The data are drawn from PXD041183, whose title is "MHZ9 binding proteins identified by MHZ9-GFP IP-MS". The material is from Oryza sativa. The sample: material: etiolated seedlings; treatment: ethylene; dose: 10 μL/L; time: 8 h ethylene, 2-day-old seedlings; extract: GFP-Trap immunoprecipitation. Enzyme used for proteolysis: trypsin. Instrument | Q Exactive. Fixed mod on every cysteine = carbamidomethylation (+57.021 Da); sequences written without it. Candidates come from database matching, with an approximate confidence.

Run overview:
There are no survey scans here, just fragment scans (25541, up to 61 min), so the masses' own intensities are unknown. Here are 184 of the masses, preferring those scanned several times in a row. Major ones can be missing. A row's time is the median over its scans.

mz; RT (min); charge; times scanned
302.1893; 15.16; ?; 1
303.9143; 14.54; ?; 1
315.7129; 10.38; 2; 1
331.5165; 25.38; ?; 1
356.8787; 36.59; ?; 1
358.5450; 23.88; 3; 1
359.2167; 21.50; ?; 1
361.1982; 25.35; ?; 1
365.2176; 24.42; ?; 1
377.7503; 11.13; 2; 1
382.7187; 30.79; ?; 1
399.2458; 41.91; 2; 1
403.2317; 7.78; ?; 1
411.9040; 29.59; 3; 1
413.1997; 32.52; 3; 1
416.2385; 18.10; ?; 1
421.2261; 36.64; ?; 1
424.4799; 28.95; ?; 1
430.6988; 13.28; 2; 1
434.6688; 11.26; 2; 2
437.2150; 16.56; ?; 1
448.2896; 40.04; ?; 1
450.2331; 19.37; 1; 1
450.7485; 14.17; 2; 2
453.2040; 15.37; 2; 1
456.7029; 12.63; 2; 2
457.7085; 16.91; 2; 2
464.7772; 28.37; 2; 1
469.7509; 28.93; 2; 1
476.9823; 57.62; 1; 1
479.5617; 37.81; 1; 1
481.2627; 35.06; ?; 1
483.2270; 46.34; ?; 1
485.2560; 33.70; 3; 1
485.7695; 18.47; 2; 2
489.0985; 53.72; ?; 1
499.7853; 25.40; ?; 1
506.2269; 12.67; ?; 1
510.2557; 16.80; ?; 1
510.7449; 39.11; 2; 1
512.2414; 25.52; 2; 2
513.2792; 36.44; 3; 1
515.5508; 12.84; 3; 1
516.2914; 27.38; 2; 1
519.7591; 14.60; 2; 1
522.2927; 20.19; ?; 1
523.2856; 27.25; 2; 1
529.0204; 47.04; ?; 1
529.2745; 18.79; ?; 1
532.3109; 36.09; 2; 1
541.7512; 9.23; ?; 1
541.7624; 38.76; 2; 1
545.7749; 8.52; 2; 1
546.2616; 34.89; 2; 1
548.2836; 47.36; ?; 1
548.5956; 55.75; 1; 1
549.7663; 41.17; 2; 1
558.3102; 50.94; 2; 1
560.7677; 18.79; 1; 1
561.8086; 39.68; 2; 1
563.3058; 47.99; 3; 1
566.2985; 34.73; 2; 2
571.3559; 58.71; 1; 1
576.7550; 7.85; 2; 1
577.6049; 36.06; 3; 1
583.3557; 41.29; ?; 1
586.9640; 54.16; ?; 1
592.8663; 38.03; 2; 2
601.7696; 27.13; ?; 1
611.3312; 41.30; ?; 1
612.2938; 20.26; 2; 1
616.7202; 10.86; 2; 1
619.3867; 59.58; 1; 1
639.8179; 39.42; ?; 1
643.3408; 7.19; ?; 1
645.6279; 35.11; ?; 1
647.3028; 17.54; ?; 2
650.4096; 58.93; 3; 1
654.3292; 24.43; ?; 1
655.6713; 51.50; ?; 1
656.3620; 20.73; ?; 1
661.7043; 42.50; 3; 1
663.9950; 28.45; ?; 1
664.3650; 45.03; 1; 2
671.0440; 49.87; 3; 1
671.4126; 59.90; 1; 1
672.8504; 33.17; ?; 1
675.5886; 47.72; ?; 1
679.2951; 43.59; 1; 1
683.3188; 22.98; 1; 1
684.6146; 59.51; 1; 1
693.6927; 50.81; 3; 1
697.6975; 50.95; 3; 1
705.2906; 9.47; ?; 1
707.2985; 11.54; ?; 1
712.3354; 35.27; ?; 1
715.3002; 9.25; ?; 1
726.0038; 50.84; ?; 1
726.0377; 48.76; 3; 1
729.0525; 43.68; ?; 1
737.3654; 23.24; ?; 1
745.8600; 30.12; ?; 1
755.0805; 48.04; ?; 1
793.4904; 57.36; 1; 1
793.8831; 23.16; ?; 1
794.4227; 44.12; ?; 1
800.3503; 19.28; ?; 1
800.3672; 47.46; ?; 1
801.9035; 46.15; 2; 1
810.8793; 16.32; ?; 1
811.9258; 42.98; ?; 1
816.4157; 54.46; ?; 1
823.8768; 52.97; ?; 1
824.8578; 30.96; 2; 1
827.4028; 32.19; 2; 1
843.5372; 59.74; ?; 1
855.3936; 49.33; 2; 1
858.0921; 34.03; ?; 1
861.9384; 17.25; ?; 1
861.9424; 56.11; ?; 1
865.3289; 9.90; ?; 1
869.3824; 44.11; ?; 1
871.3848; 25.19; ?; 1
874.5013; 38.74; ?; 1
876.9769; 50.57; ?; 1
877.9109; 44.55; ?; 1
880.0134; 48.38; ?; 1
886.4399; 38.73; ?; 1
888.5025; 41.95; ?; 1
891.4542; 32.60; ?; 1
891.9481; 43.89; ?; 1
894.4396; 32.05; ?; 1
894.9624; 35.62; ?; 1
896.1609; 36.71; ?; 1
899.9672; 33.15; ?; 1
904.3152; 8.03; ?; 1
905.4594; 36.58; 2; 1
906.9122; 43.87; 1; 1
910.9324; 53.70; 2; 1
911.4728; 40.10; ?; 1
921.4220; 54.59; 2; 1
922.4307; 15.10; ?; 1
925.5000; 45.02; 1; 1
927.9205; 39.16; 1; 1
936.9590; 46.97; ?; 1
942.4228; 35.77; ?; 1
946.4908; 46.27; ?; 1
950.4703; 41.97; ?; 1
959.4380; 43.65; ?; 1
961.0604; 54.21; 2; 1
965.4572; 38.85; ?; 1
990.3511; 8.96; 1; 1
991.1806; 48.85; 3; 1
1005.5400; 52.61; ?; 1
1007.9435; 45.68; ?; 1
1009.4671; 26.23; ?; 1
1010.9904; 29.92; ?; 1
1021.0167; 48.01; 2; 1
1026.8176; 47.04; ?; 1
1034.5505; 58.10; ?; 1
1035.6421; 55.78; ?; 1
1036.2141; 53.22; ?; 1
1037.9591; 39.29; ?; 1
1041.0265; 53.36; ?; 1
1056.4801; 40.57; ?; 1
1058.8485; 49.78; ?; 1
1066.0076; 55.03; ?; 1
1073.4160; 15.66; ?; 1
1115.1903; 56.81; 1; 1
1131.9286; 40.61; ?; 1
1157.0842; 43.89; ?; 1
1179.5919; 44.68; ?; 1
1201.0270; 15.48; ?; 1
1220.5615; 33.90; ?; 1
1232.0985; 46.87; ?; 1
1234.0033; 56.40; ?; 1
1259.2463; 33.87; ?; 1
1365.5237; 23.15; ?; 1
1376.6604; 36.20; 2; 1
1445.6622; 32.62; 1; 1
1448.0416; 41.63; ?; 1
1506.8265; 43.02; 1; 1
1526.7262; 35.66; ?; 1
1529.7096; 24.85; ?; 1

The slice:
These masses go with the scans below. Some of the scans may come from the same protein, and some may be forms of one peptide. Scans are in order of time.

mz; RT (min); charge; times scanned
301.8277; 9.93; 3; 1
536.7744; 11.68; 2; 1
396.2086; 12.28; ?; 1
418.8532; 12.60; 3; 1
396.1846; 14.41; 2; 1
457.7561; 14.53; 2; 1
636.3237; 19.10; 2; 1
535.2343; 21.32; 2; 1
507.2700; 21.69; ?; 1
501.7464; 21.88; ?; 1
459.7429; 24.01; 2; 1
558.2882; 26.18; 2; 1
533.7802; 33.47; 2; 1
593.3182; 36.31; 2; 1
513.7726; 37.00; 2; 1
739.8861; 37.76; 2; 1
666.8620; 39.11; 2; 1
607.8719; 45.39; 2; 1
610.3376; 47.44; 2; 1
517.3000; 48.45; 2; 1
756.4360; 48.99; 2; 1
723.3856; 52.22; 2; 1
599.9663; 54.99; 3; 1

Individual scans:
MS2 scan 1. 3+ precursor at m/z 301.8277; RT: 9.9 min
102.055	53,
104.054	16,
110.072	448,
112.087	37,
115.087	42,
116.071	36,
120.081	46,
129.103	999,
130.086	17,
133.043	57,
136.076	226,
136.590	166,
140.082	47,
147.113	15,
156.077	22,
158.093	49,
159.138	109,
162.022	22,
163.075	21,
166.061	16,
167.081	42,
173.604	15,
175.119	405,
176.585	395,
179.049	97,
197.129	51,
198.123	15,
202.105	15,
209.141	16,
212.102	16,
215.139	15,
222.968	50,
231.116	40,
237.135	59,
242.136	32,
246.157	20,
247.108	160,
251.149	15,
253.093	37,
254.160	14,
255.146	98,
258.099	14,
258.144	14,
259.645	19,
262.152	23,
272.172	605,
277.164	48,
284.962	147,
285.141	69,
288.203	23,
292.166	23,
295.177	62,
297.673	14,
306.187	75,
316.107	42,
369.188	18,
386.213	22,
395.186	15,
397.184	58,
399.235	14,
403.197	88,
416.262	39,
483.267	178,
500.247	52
Interpreted peaks: {"y1": 175.12, "y2": 272.17, "y2²⁺": 136.59, "y3": 386.21, "y4": 483.27, "y4²⁺": 242.14, "y5²⁺": 306.19, "y1-NH3": 158.09, "y2-H2O": 254.16, "y2-NH3": 255.15, "y3-NH3": 369.19, "y5-NH3²⁺": 297.67, "b3-H2O": 403.20, "b3-H2O²⁺": 202.11, "b4-H2O": 500.25, "a1": 102.06, "imm. R-NH3": 112.09, "imm. Y": 136.08}
Ranked matches:
1. EYKPNPR (90%)

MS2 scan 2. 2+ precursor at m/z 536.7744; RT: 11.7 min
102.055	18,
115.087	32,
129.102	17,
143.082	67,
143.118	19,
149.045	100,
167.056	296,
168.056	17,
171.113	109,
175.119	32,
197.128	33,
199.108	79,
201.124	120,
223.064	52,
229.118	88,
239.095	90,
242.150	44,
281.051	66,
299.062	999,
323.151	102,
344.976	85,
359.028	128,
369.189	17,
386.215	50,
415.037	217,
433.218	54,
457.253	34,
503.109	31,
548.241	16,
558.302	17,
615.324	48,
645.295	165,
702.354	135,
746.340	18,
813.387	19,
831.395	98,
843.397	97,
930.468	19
Interpreted peaks: {"y1": 175.12, "y3": 386.22, "y4": 457.25, "y5": 558.30, "y6": 615.32, "y7": 702.35, "y8": 831.40, "y9": 930.47, "b2": 143.08, "b3": 242.15, "y3-NH3": 369.19, "y8-H2O": 813.39, "a2": 115.09, "imm. E": 102.06}
Ranked matches:
1. AAVESGTAPNR (99%)

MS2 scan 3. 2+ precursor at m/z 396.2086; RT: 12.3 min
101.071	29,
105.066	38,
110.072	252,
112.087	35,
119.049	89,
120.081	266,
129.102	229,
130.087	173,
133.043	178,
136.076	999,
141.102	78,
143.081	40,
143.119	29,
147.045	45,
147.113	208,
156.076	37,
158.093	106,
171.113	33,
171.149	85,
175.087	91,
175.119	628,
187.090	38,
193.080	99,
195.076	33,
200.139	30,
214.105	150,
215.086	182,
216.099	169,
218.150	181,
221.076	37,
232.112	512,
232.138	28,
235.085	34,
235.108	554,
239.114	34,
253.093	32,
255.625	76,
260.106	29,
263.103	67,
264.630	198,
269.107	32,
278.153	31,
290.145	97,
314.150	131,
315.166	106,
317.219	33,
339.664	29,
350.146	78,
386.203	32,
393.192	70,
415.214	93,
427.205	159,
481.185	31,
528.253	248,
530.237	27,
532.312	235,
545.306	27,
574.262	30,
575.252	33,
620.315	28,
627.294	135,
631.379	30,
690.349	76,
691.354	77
Interpreted peaks: {"y1": 147.11, "y2": 218.15, "y3": 317.22, "y5": 532.31, "y6": 631.38, "b2": 260.11, "b5": 574.26, "y1-H2O": 129.10, "y1-NH3": 130.09, "y2-H2O": 200.14, "b6-H2O": 627.29, "a1": 133.04, "a2": 232.11, "int. VTN": 315.17, "int. TNVA": 386.20}
Ranked matches:
1. CVTNVAK (98%)

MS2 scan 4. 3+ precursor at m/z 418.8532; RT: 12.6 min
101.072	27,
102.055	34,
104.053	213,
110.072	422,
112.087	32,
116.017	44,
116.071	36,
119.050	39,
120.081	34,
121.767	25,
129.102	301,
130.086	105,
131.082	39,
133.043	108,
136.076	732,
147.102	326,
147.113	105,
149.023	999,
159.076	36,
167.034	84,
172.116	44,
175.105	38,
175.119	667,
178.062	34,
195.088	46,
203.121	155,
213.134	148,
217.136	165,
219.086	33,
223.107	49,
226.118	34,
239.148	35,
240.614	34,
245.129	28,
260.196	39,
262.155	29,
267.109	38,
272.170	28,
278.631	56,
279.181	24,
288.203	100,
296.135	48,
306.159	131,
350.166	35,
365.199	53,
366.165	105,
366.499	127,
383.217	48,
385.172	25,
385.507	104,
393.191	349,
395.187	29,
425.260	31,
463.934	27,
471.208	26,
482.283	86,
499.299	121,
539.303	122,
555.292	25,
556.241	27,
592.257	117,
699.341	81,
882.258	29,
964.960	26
Interpreted peaks: {"y1": 175.12, "y2": 288.20, "y3": 425.26, "y3²⁺": 213.13, "y4": 482.28, "y5": 539.30, "y6": 699.34, "y6²⁺": 350.17, "y9³⁺": 366.17, "y10³⁺": 385.17, "b2": 159.08, "b3": 296.14, "y8-H2O²⁺": 471.21, "a2": 131.08, "imm. E": 102.06, "imm. M": 104.05, "imm. H": 110.07, "imm. R-NH3": 112.09, "imm. C(cam)": 133.04, "y9³⁺+i": 366.50}
Ranked matches:
1. TGHEMCGGHIR (99%)

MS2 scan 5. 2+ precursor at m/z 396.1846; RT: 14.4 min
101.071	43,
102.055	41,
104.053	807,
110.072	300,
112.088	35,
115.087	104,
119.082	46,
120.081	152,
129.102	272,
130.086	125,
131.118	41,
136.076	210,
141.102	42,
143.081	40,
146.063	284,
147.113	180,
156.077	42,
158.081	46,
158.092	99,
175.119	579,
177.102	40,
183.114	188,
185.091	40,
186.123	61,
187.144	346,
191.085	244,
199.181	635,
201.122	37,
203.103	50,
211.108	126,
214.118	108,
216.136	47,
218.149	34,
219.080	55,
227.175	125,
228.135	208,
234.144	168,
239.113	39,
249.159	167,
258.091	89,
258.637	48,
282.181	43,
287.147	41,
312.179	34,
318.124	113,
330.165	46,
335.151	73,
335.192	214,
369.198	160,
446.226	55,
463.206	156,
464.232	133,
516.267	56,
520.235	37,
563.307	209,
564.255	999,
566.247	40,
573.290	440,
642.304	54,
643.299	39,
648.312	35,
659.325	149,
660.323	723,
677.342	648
Interpreted peaks: {"y1": 175.12, "y2": 312.18, "y3": 369.20, "y4": 516.27, "y4²⁺": 258.64, "y5": 573.29, "y5²⁺": 287.15, "y6": 660.32, "b2": 219.08, "y1-NH3": 158.09, "y6-H2O": 642.30, "y6-NH3": 643.30, "b3-H2O": 258.09, "a2": 191.09, "imm. M": 104.05, "imm. H": 110.07, "imm. R-NH3": 112.09, "imm. F": 120.08}
Ranked matches:
1. MSGFGHR (99%)

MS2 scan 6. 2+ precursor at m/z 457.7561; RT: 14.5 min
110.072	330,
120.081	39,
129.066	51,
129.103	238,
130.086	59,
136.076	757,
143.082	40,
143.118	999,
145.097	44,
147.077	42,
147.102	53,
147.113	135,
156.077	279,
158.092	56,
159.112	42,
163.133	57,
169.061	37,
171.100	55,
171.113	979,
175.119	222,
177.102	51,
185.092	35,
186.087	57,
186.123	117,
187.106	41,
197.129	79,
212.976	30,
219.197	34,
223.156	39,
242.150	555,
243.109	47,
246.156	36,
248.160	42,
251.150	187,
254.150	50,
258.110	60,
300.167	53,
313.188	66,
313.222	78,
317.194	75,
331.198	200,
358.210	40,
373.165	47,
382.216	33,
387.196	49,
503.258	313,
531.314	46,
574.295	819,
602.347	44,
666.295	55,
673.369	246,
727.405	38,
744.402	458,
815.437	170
Interpreted peaks: {"y1": 175.12, "y2": 246.16, "y3": 317.19, "y5": 503.26, "y6": 574.30, "y7": 673.37, "y8": 744.40, "y9": 815.44, "b2": 171.11, "b3": 242.15, "y1-NH3": 158.09, "y3-NH3": 300.17, "a2": 143.12, "int. AG": 129.07, "int. AA": 143.08, "int. AGE": 258.11, "int. AAVA": 313.19}
Ranked matches:
1. VAAVAGEAAR (99%)

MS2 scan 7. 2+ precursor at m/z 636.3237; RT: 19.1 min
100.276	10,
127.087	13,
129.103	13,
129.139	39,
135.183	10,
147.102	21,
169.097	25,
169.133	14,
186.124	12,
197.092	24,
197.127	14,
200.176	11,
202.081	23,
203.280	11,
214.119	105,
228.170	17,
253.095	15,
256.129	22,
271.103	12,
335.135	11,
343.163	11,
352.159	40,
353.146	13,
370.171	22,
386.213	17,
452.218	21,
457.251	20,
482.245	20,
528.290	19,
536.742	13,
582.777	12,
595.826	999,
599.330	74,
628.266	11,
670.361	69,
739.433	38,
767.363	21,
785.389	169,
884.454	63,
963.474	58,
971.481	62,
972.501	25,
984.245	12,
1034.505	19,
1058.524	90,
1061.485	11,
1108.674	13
Interpreted peaks: {"y4": 386.21, "y5": 457.25, "y6": 528.29, "y7": 599.33, "y8": 670.36, "y9": 785.39, "y10": 884.45, "y11": 971.48, "y12": 1058.52, "b2": 214.12, "b2-NH3": 197.09, "b4-H2O": 370.17, "a2": 186.12}
Ranked matches:
1. VNSSVDAAAAGGPR (99%)

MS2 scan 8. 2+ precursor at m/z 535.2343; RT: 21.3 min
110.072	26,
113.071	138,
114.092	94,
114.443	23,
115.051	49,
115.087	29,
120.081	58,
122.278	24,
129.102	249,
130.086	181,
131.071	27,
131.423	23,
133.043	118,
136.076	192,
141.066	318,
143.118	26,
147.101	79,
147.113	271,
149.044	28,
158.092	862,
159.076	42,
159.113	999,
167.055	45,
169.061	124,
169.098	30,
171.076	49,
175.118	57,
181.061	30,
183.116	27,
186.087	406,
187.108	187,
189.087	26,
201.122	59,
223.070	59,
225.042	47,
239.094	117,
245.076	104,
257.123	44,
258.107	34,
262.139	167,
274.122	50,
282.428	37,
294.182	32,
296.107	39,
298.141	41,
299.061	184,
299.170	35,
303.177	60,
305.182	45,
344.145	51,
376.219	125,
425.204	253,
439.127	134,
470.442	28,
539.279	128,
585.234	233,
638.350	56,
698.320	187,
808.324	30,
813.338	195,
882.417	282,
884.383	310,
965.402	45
Interpreted peaks: {"y1": 147.11, "y2": 262.14, "y3": 425.20, "y4": 585.23, "y5": 698.32, "y6": 813.34, "y7": 884.38, "b2": 186.09, "b3": 257.12, "b7": 808.32, "y1-H2O": 129.10, "y1-NH3": 130.09, "b2-NH3": 169.06, "a2": 158.09, "int. AAD": 258.11, "int. LC": 274.12, "int. CYD": 439.13, "imm. C(cam)": 133.04, "imm. Y": 136.08}
Ranked matches:
1. NAADLCYDK (99%)

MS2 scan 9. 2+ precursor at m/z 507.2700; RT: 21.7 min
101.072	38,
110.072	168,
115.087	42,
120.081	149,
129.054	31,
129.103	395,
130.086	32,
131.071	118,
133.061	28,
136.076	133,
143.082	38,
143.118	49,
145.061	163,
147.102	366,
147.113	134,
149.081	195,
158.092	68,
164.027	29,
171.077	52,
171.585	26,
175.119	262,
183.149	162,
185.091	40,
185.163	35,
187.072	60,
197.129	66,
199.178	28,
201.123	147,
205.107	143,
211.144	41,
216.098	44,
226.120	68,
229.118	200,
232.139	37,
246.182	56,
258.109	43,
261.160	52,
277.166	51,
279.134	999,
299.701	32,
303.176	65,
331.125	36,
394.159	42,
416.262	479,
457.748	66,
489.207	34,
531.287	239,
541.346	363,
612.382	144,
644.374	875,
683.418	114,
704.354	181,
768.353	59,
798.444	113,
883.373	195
Interpreted peaks: {"y1": 175.12, "y5": 541.35, "y6": 612.38, "y7": 683.42, "y8": 798.44, "b2": 145.06, "b3": 216.10, "b4": 331.13, "y1-NH3": 158.09}
Ranked matches:
1. SGADAAPGVIR (98%)

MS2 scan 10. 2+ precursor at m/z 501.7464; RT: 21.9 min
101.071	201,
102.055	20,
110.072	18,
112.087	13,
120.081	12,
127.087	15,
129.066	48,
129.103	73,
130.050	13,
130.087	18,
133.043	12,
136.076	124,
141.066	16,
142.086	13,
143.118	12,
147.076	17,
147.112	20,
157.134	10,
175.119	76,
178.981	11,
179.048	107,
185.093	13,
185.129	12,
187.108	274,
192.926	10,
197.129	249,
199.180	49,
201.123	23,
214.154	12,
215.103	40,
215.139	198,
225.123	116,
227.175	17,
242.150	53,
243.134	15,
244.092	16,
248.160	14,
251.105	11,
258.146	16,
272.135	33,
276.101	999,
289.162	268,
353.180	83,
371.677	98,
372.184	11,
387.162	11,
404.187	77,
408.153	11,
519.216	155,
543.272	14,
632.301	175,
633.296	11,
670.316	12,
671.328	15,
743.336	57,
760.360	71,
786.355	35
Interpreted peaks: {"y1": 175.12, "y2": 289.16, "y3": 404.19, "y4": 519.22, "y5": 632.30, "y6": 760.36, "b2": 243.13, "y2-NH3": 272.14, "y3-NH3": 387.16, "y4-H2O²⁺": 251.11, "y6-NH3": 743.34, "y6-H2O²⁺": 371.68, "b2-H2O": 225.12, "b3-H2O": 353.18, "a1": 102.06, "a2": 215.14, "imm. Q": 101.07, "imm. R-NH3": 112.09}
Ranked matches:
1. ELQIDDNR (99%)

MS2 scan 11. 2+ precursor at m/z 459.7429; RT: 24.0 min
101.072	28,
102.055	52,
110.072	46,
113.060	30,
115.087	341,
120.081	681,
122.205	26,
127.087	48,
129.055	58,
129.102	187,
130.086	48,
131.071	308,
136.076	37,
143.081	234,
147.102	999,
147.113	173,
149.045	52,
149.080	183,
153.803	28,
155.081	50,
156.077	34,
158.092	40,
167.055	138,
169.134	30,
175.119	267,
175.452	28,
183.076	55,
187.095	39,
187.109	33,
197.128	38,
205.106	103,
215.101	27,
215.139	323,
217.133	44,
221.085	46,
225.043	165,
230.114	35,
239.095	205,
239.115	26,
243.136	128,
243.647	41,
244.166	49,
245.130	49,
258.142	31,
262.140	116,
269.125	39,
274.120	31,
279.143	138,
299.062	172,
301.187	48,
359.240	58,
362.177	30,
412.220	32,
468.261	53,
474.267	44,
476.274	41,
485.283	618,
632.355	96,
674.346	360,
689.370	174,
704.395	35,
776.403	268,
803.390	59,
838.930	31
Interpreted peaks: none made
Ranked matches: no confident match

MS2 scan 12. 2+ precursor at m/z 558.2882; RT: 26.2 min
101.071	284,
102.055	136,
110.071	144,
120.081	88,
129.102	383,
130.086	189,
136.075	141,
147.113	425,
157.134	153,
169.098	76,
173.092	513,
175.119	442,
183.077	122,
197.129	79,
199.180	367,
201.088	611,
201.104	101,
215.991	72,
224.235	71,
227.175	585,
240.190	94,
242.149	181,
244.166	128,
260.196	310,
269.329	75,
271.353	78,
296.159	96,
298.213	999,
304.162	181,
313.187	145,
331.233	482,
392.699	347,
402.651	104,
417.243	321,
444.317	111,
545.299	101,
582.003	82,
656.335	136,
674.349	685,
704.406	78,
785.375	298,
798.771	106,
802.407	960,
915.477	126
Interpreted peaks: {"y1": 175.12, "y2": 304.16, "y3": 417.24, "y4": 545.30, "y5": 674.35, "y6": 802.41, "y7": 915.48, "b2": 201.09, "y5-H2O": 656.34, "y6-NH3": 785.38, "y6-H2O²⁺": 392.70, "b2-H2O": 183.08, "b3-H2O": 296.16, "a1": 102.06, "a2": 173.09, "int. IQ": 242.15, "int. AIQ": 313.19, "imm. Q": 101.07}
Ranked matches:
1. EAIQEQLER (99%)

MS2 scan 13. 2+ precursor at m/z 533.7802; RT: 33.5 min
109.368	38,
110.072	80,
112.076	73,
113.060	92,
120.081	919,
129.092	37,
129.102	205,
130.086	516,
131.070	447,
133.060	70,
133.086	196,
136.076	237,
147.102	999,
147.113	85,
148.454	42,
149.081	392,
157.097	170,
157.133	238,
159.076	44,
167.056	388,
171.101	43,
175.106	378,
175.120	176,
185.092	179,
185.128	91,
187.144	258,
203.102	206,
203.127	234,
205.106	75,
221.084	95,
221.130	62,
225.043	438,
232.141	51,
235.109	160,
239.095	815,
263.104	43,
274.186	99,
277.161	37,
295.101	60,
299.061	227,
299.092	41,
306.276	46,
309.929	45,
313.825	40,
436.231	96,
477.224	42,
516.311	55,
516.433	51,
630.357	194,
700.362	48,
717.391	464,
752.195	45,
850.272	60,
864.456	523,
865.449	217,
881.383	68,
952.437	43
Interpreted peaks: {"y1": 175.12, "y2": 274.19, "y4": 516.31, "y5": 630.36, "y6": 717.39, "y7": 864.46, "b2": 203.10, "y6-NH3": 700.36, "b2-H2O": 185.09, "a2": 175.11, "imm. F": 120.08}
Ranked matches:
1. TTFSNLEVR (99%)

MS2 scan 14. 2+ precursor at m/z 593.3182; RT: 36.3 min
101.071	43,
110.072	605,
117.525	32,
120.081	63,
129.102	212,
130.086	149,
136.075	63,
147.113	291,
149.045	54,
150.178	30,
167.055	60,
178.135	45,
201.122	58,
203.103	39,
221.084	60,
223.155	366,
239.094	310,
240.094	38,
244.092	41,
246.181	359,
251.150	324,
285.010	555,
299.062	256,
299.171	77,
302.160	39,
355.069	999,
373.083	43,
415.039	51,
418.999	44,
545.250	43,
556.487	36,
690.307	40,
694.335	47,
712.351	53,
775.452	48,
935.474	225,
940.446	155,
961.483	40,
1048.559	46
Interpreted peaks: {"y1": 147.11, "y2": 246.18, "y7": 775.45, "y8": 935.47, "y9": 1048.56, "b2": 251.15, "b6": 712.35, "b8": 940.45, "y1-H2O": 129.10, "y1-NH3": 130.09, "b6-H2O": 694.34, "a2": 223.16, "int. SL": 201.12, "imm. H": 110.07}
Ranked matches:
1. HLCTSLLDVK (99%)

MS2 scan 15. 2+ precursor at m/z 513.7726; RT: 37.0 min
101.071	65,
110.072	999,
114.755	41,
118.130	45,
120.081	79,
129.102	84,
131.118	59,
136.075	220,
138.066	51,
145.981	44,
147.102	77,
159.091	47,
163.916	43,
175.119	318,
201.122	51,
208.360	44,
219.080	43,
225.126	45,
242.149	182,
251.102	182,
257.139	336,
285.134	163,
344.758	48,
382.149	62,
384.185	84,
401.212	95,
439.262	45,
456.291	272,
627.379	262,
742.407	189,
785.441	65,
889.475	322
Interpreted peaks: {"y1": 175.12, "y3": 401.21, "y5": 627.38, "y6": 742.41, "y7": 889.48, "b2": 285.13, "y3-NH3": 384.19, "b3-H2O": 382.15, "a2": 257.14, "imm. H": 110.07, "imm. F": 120.08}
Ranked matches:
1. HFDLIPER (99%)

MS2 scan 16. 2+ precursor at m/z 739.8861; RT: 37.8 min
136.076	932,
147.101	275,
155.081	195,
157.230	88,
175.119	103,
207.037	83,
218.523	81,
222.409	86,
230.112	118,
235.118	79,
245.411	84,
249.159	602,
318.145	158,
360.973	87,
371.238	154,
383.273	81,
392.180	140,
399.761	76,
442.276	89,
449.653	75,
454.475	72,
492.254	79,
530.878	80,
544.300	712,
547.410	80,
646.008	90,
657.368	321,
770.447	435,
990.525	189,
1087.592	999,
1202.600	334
Interpreted peaks: {"y1": 175.12, "y3": 371.24, "y4": 442.28, "y6": 657.37, "y7": 770.45, "y9": 990.53, "y10": 1087.59, "y10²⁺": 544.30, "y11": 1202.60, "b3": 392.18, "a2": 249.16, "int. PG": 155.08, "int. PGY": 318.15, "imm. Y": 136.08}
Ranked matches:
1. IYDPGYLNTAPVR (99%)

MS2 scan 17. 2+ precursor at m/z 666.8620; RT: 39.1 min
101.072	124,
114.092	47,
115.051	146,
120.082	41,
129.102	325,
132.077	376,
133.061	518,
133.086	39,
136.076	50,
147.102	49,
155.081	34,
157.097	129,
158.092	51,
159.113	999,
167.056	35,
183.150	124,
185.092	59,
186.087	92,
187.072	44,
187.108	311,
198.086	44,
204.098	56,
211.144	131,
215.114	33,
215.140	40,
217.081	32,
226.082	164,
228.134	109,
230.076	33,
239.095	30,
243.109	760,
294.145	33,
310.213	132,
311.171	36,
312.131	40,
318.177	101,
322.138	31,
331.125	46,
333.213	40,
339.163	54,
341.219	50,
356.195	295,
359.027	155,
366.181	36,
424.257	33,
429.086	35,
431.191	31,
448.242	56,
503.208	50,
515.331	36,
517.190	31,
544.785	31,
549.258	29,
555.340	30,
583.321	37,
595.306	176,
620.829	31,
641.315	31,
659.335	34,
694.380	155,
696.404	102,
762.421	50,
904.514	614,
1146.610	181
Interpreted peaks: {"y3": 333.21, "y4": 448.24, "y5": 595.31, "y6": 694.38, "y8": 904.51, "y11": 1146.61, "b2": 187.11, "y1-H2O": 129.10, "a2": 159.11, "int. GGQ": 243.11, "int. PIV": 310.21, "imm. Q": 101.07, "imm. F": 120.08}
Ranked matches:
1. SVGGQPIVFDSVK (99%)

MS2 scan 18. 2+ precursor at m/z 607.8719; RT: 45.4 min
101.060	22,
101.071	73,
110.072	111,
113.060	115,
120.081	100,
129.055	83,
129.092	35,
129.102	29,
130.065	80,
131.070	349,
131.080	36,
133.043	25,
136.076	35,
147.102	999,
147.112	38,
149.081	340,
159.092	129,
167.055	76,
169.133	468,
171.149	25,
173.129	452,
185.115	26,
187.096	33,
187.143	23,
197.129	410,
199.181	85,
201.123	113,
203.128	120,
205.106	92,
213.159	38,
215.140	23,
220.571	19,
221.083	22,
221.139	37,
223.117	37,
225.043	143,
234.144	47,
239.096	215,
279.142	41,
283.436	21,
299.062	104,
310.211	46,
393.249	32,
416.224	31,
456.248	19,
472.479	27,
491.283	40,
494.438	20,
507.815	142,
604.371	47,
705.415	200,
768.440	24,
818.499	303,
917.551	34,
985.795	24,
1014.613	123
Interpreted peaks: {"y1": 147.11, "y2": 234.14, "y5": 491.28, "y6": 604.37, "y7": 705.42, "y8": 818.50, "y9": 917.55, "y10": 1014.61, "y10²⁺": 507.82, "b2": 201.12, "y1-H2O": 129.10, "a2": 173.13, "int. PVI": 310.21}
Ranked matches:
1. TVPVITLGSISK (99%)

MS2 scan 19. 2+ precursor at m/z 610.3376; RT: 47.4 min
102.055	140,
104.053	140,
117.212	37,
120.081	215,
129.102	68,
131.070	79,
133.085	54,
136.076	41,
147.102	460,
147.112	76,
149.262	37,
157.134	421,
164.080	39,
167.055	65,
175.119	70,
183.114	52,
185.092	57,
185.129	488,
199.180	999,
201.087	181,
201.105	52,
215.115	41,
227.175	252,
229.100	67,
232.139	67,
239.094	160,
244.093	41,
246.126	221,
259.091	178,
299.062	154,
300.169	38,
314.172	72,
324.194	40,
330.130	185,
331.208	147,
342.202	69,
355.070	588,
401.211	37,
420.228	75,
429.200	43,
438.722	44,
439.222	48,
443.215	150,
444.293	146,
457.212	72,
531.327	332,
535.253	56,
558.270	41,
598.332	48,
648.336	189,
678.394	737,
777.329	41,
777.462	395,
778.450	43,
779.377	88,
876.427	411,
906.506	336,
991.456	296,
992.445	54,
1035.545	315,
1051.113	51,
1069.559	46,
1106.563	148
Interpreted peaks: {"y1": 175.12, "y2": 232.14, "y3": 331.21, "y4": 444.29, "y5": 531.33, "y6": 678.39, "y7": 777.46, "y8": 906.51, "y9": 1035.55, "b2": 185.13, "b3": 314.17, "b4": 443.22, "y2-NH3": 215.12, "a2": 157.13, "int. AEE": 330.13, "int. AEEV": 429.20, "imm. E": 102.06, "imm. F": 120.08}
Ranked matches:
1. LAEEVFSIVGR (99%)
Probably mixed in: LIDPMLDCLK/2 at m/z 609.32, with y1 147.11, b2 227.18, b3 342.20, y3 420.23, y4 535.25, y5 648.34, y6 779.38, y7 876.43, y8 991.46

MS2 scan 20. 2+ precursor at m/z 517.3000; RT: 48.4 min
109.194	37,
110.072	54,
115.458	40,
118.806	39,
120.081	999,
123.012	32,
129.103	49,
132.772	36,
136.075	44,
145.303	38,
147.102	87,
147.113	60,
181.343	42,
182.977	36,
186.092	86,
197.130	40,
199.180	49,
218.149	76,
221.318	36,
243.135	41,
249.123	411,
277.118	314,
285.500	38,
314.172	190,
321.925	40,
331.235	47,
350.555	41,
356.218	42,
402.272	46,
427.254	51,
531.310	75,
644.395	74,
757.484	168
Interpreted peaks: {"y1": 147.11, "y2": 218.15, "y3": 331.24, "y4": 402.27, "y5": 531.31, "y6": 644.40, "y7": 757.48, "b2": 277.12, "y1-H2O": 129.10, "a2": 249.12, "int. EI": 243.14, "int. LEA": 314.17, "int. EIL": 356.22, "int. ILEA": 427.25, "imm. F": 120.08}
Ranked matches:
1. FEILEAIAK (99%)

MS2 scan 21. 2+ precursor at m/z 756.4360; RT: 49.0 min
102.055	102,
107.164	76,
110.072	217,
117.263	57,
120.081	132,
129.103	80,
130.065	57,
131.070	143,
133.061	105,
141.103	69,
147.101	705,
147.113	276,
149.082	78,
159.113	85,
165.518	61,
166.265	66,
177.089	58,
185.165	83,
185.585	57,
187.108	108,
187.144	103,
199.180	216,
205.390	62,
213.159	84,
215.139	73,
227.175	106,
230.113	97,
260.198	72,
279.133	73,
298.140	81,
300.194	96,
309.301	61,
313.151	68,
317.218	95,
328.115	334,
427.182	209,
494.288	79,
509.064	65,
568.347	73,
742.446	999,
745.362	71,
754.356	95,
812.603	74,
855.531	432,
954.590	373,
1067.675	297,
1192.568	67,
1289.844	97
Interpreted peaks: {"y1": 147.11, "y2": 260.20, "y3": 317.22, "y8": 742.45, "y9": 855.53, "y10": 954.59, "y11": 1067.68, "y1-H2O": 129.10, "y3-NH3": 300.19, "b3-H2O": 328.12, "b4-H2O": 427.18, "a1": 102.06, "int. SV-CO": 159.11, "int. VI-CO": 185.17, "int. SV": 187.11, "int. VI": 213.16, "int. PGSA": 313.15}
Ranked matches:
1. EESVIVLPGSALGLK (99%)

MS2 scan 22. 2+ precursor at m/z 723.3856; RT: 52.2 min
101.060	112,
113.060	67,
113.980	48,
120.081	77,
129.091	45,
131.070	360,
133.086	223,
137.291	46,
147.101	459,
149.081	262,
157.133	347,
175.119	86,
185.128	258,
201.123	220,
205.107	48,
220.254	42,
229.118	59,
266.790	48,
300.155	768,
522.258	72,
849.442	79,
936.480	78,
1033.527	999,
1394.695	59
Interpreted peaks: {"y1": 175.12, "y7": 849.44, "y8": 936.48, "y9": 1033.53, "b2": 185.13, "b3": 300.16, "a2": 157.13, "int. SL": 201.12, "int. ID": 229.12, "imm. F": 120.08}
Ranked matches:
1. AIDIPSLVDAFER (99%)

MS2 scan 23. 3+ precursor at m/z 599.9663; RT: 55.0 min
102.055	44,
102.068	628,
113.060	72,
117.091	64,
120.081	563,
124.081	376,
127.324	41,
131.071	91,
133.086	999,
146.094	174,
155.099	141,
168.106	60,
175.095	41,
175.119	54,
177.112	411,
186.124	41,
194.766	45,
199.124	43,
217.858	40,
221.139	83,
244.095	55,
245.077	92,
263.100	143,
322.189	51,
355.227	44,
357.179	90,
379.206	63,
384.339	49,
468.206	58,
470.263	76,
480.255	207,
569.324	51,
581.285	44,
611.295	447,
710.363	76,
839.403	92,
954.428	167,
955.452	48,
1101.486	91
Interpreted peaks: {"y1": 175.12, "y2": 322.19, "y3": 379.21, "y4": 480.26, "y5": 611.30, "y6": 710.36, "y7": 839.40, "y8": 954.43, "y9": 1101.49, "b2": 244.10, "b5-NH3": 468.21, "b6-NH3": 581.29, "int. DGAL": 357.18, "imm. E": 102.06, "imm. F": 120.08}
Ranked matches:
1. QDGALLVFDEVMTGFR (99%)

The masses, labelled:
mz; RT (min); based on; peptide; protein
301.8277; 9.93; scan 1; EYKPNPR; Citrate synthase (Q0E2K1)
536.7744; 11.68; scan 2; AAVESGTAPNR; Phenylalanine ammonia-lyase (A0A8J8XCI5)
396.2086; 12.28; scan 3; CVTNVAK; Phenylalanine ammonia-lyase (A0A8J8XCI5)
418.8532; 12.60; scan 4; TGHEMCGGHIR; GSA
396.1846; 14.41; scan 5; MSGFGHR; Citrate synthase (Q0E2K1)
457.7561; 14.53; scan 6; VAAVAGEAAR; Phenylalanine ammonia-lyase (A0A8J8XCI5)
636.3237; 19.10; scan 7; VNSSVDAAAAGGPR; nicotianamine aminotransferase (A0A0P0VI38)
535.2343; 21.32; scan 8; NAADLCYDK; nicotianamine aminotransferase (A0A0P0VI38)
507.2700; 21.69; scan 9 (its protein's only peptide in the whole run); SGADAAPGVIR; AT9 (rests on one peptide)
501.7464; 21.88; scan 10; ELQIDDNR; TBCC domain-containing protein 1 (A0A0P0VG08)
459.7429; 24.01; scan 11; unassigned; -
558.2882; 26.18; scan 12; EAIQEQLER; atpA
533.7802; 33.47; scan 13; TTFSNLEVR; nicotianamine aminotransferase (A0A0P0VI38)
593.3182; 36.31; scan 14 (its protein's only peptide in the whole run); HLCTSLLDVK; FAD synthase (B9EV21) (rests on one peptide)
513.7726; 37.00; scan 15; HFDLIPER; nicotianamine aminotransferase (A0A0P0VI38)
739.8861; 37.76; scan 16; IYDPGYLNTAPVR; Citrate synthase (Q0E2K1)
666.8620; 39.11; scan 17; SVGGQPIVFDSVK; GSA
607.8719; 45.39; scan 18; TVPVITLGSISK; nicotianamine aminotransferase (A0A0P0VI38)
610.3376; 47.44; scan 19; LAEEVFSIVGR; Citrate synthase (Q0E2K1)
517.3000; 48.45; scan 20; FEILEAIAK; Phenylalanine ammonia-lyase (A0A8J8XCI5)
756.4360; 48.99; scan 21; EESVIVLPGSALGLK; nicotianamine aminotransferase (A0A0P0VI38)
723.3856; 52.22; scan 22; AIDIPSLVDAFER; nicotianamine aminotransferase (A0A0P0VI38)
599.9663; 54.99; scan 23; QDGALLVFDEVMTGFR; GSA

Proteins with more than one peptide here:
- Scans 1, 5, 16 and 19: 4 peptides of Citrate synthase (Os02g0232400, Q0E2K1). These scans cover residues 122-134, 296-302, 386-392 and 407-417 of its 539 residues.
- Scans 2, 3, 6 and 20: 4 peptides of Phenylalanine ammonia-lyase (OsJ_36306, A0A8J8XCI5). These scans cover residues 58-67, 166-174, 529-535 and 615-625 of its 690 residues.
- Scans 4, 17 and 23: 3 peptides of Glutamate-1-semialdehyde 2,1-aminomutase, chloroplastic (GSA, Q6YZE2). These scans cover residues 81-93, 282-297 and 395-405 of its 478 residues.
- Scans 7, 8, 13, 15, 18, 21 and 22: 7 peptides of nicotianamine aminotransferase (Os02g0302700, A0A0P0VI38). These scans cover residues 48-61, 167-183, 260-271, 340-348, 392-406 and 414-426 of its 439 residues.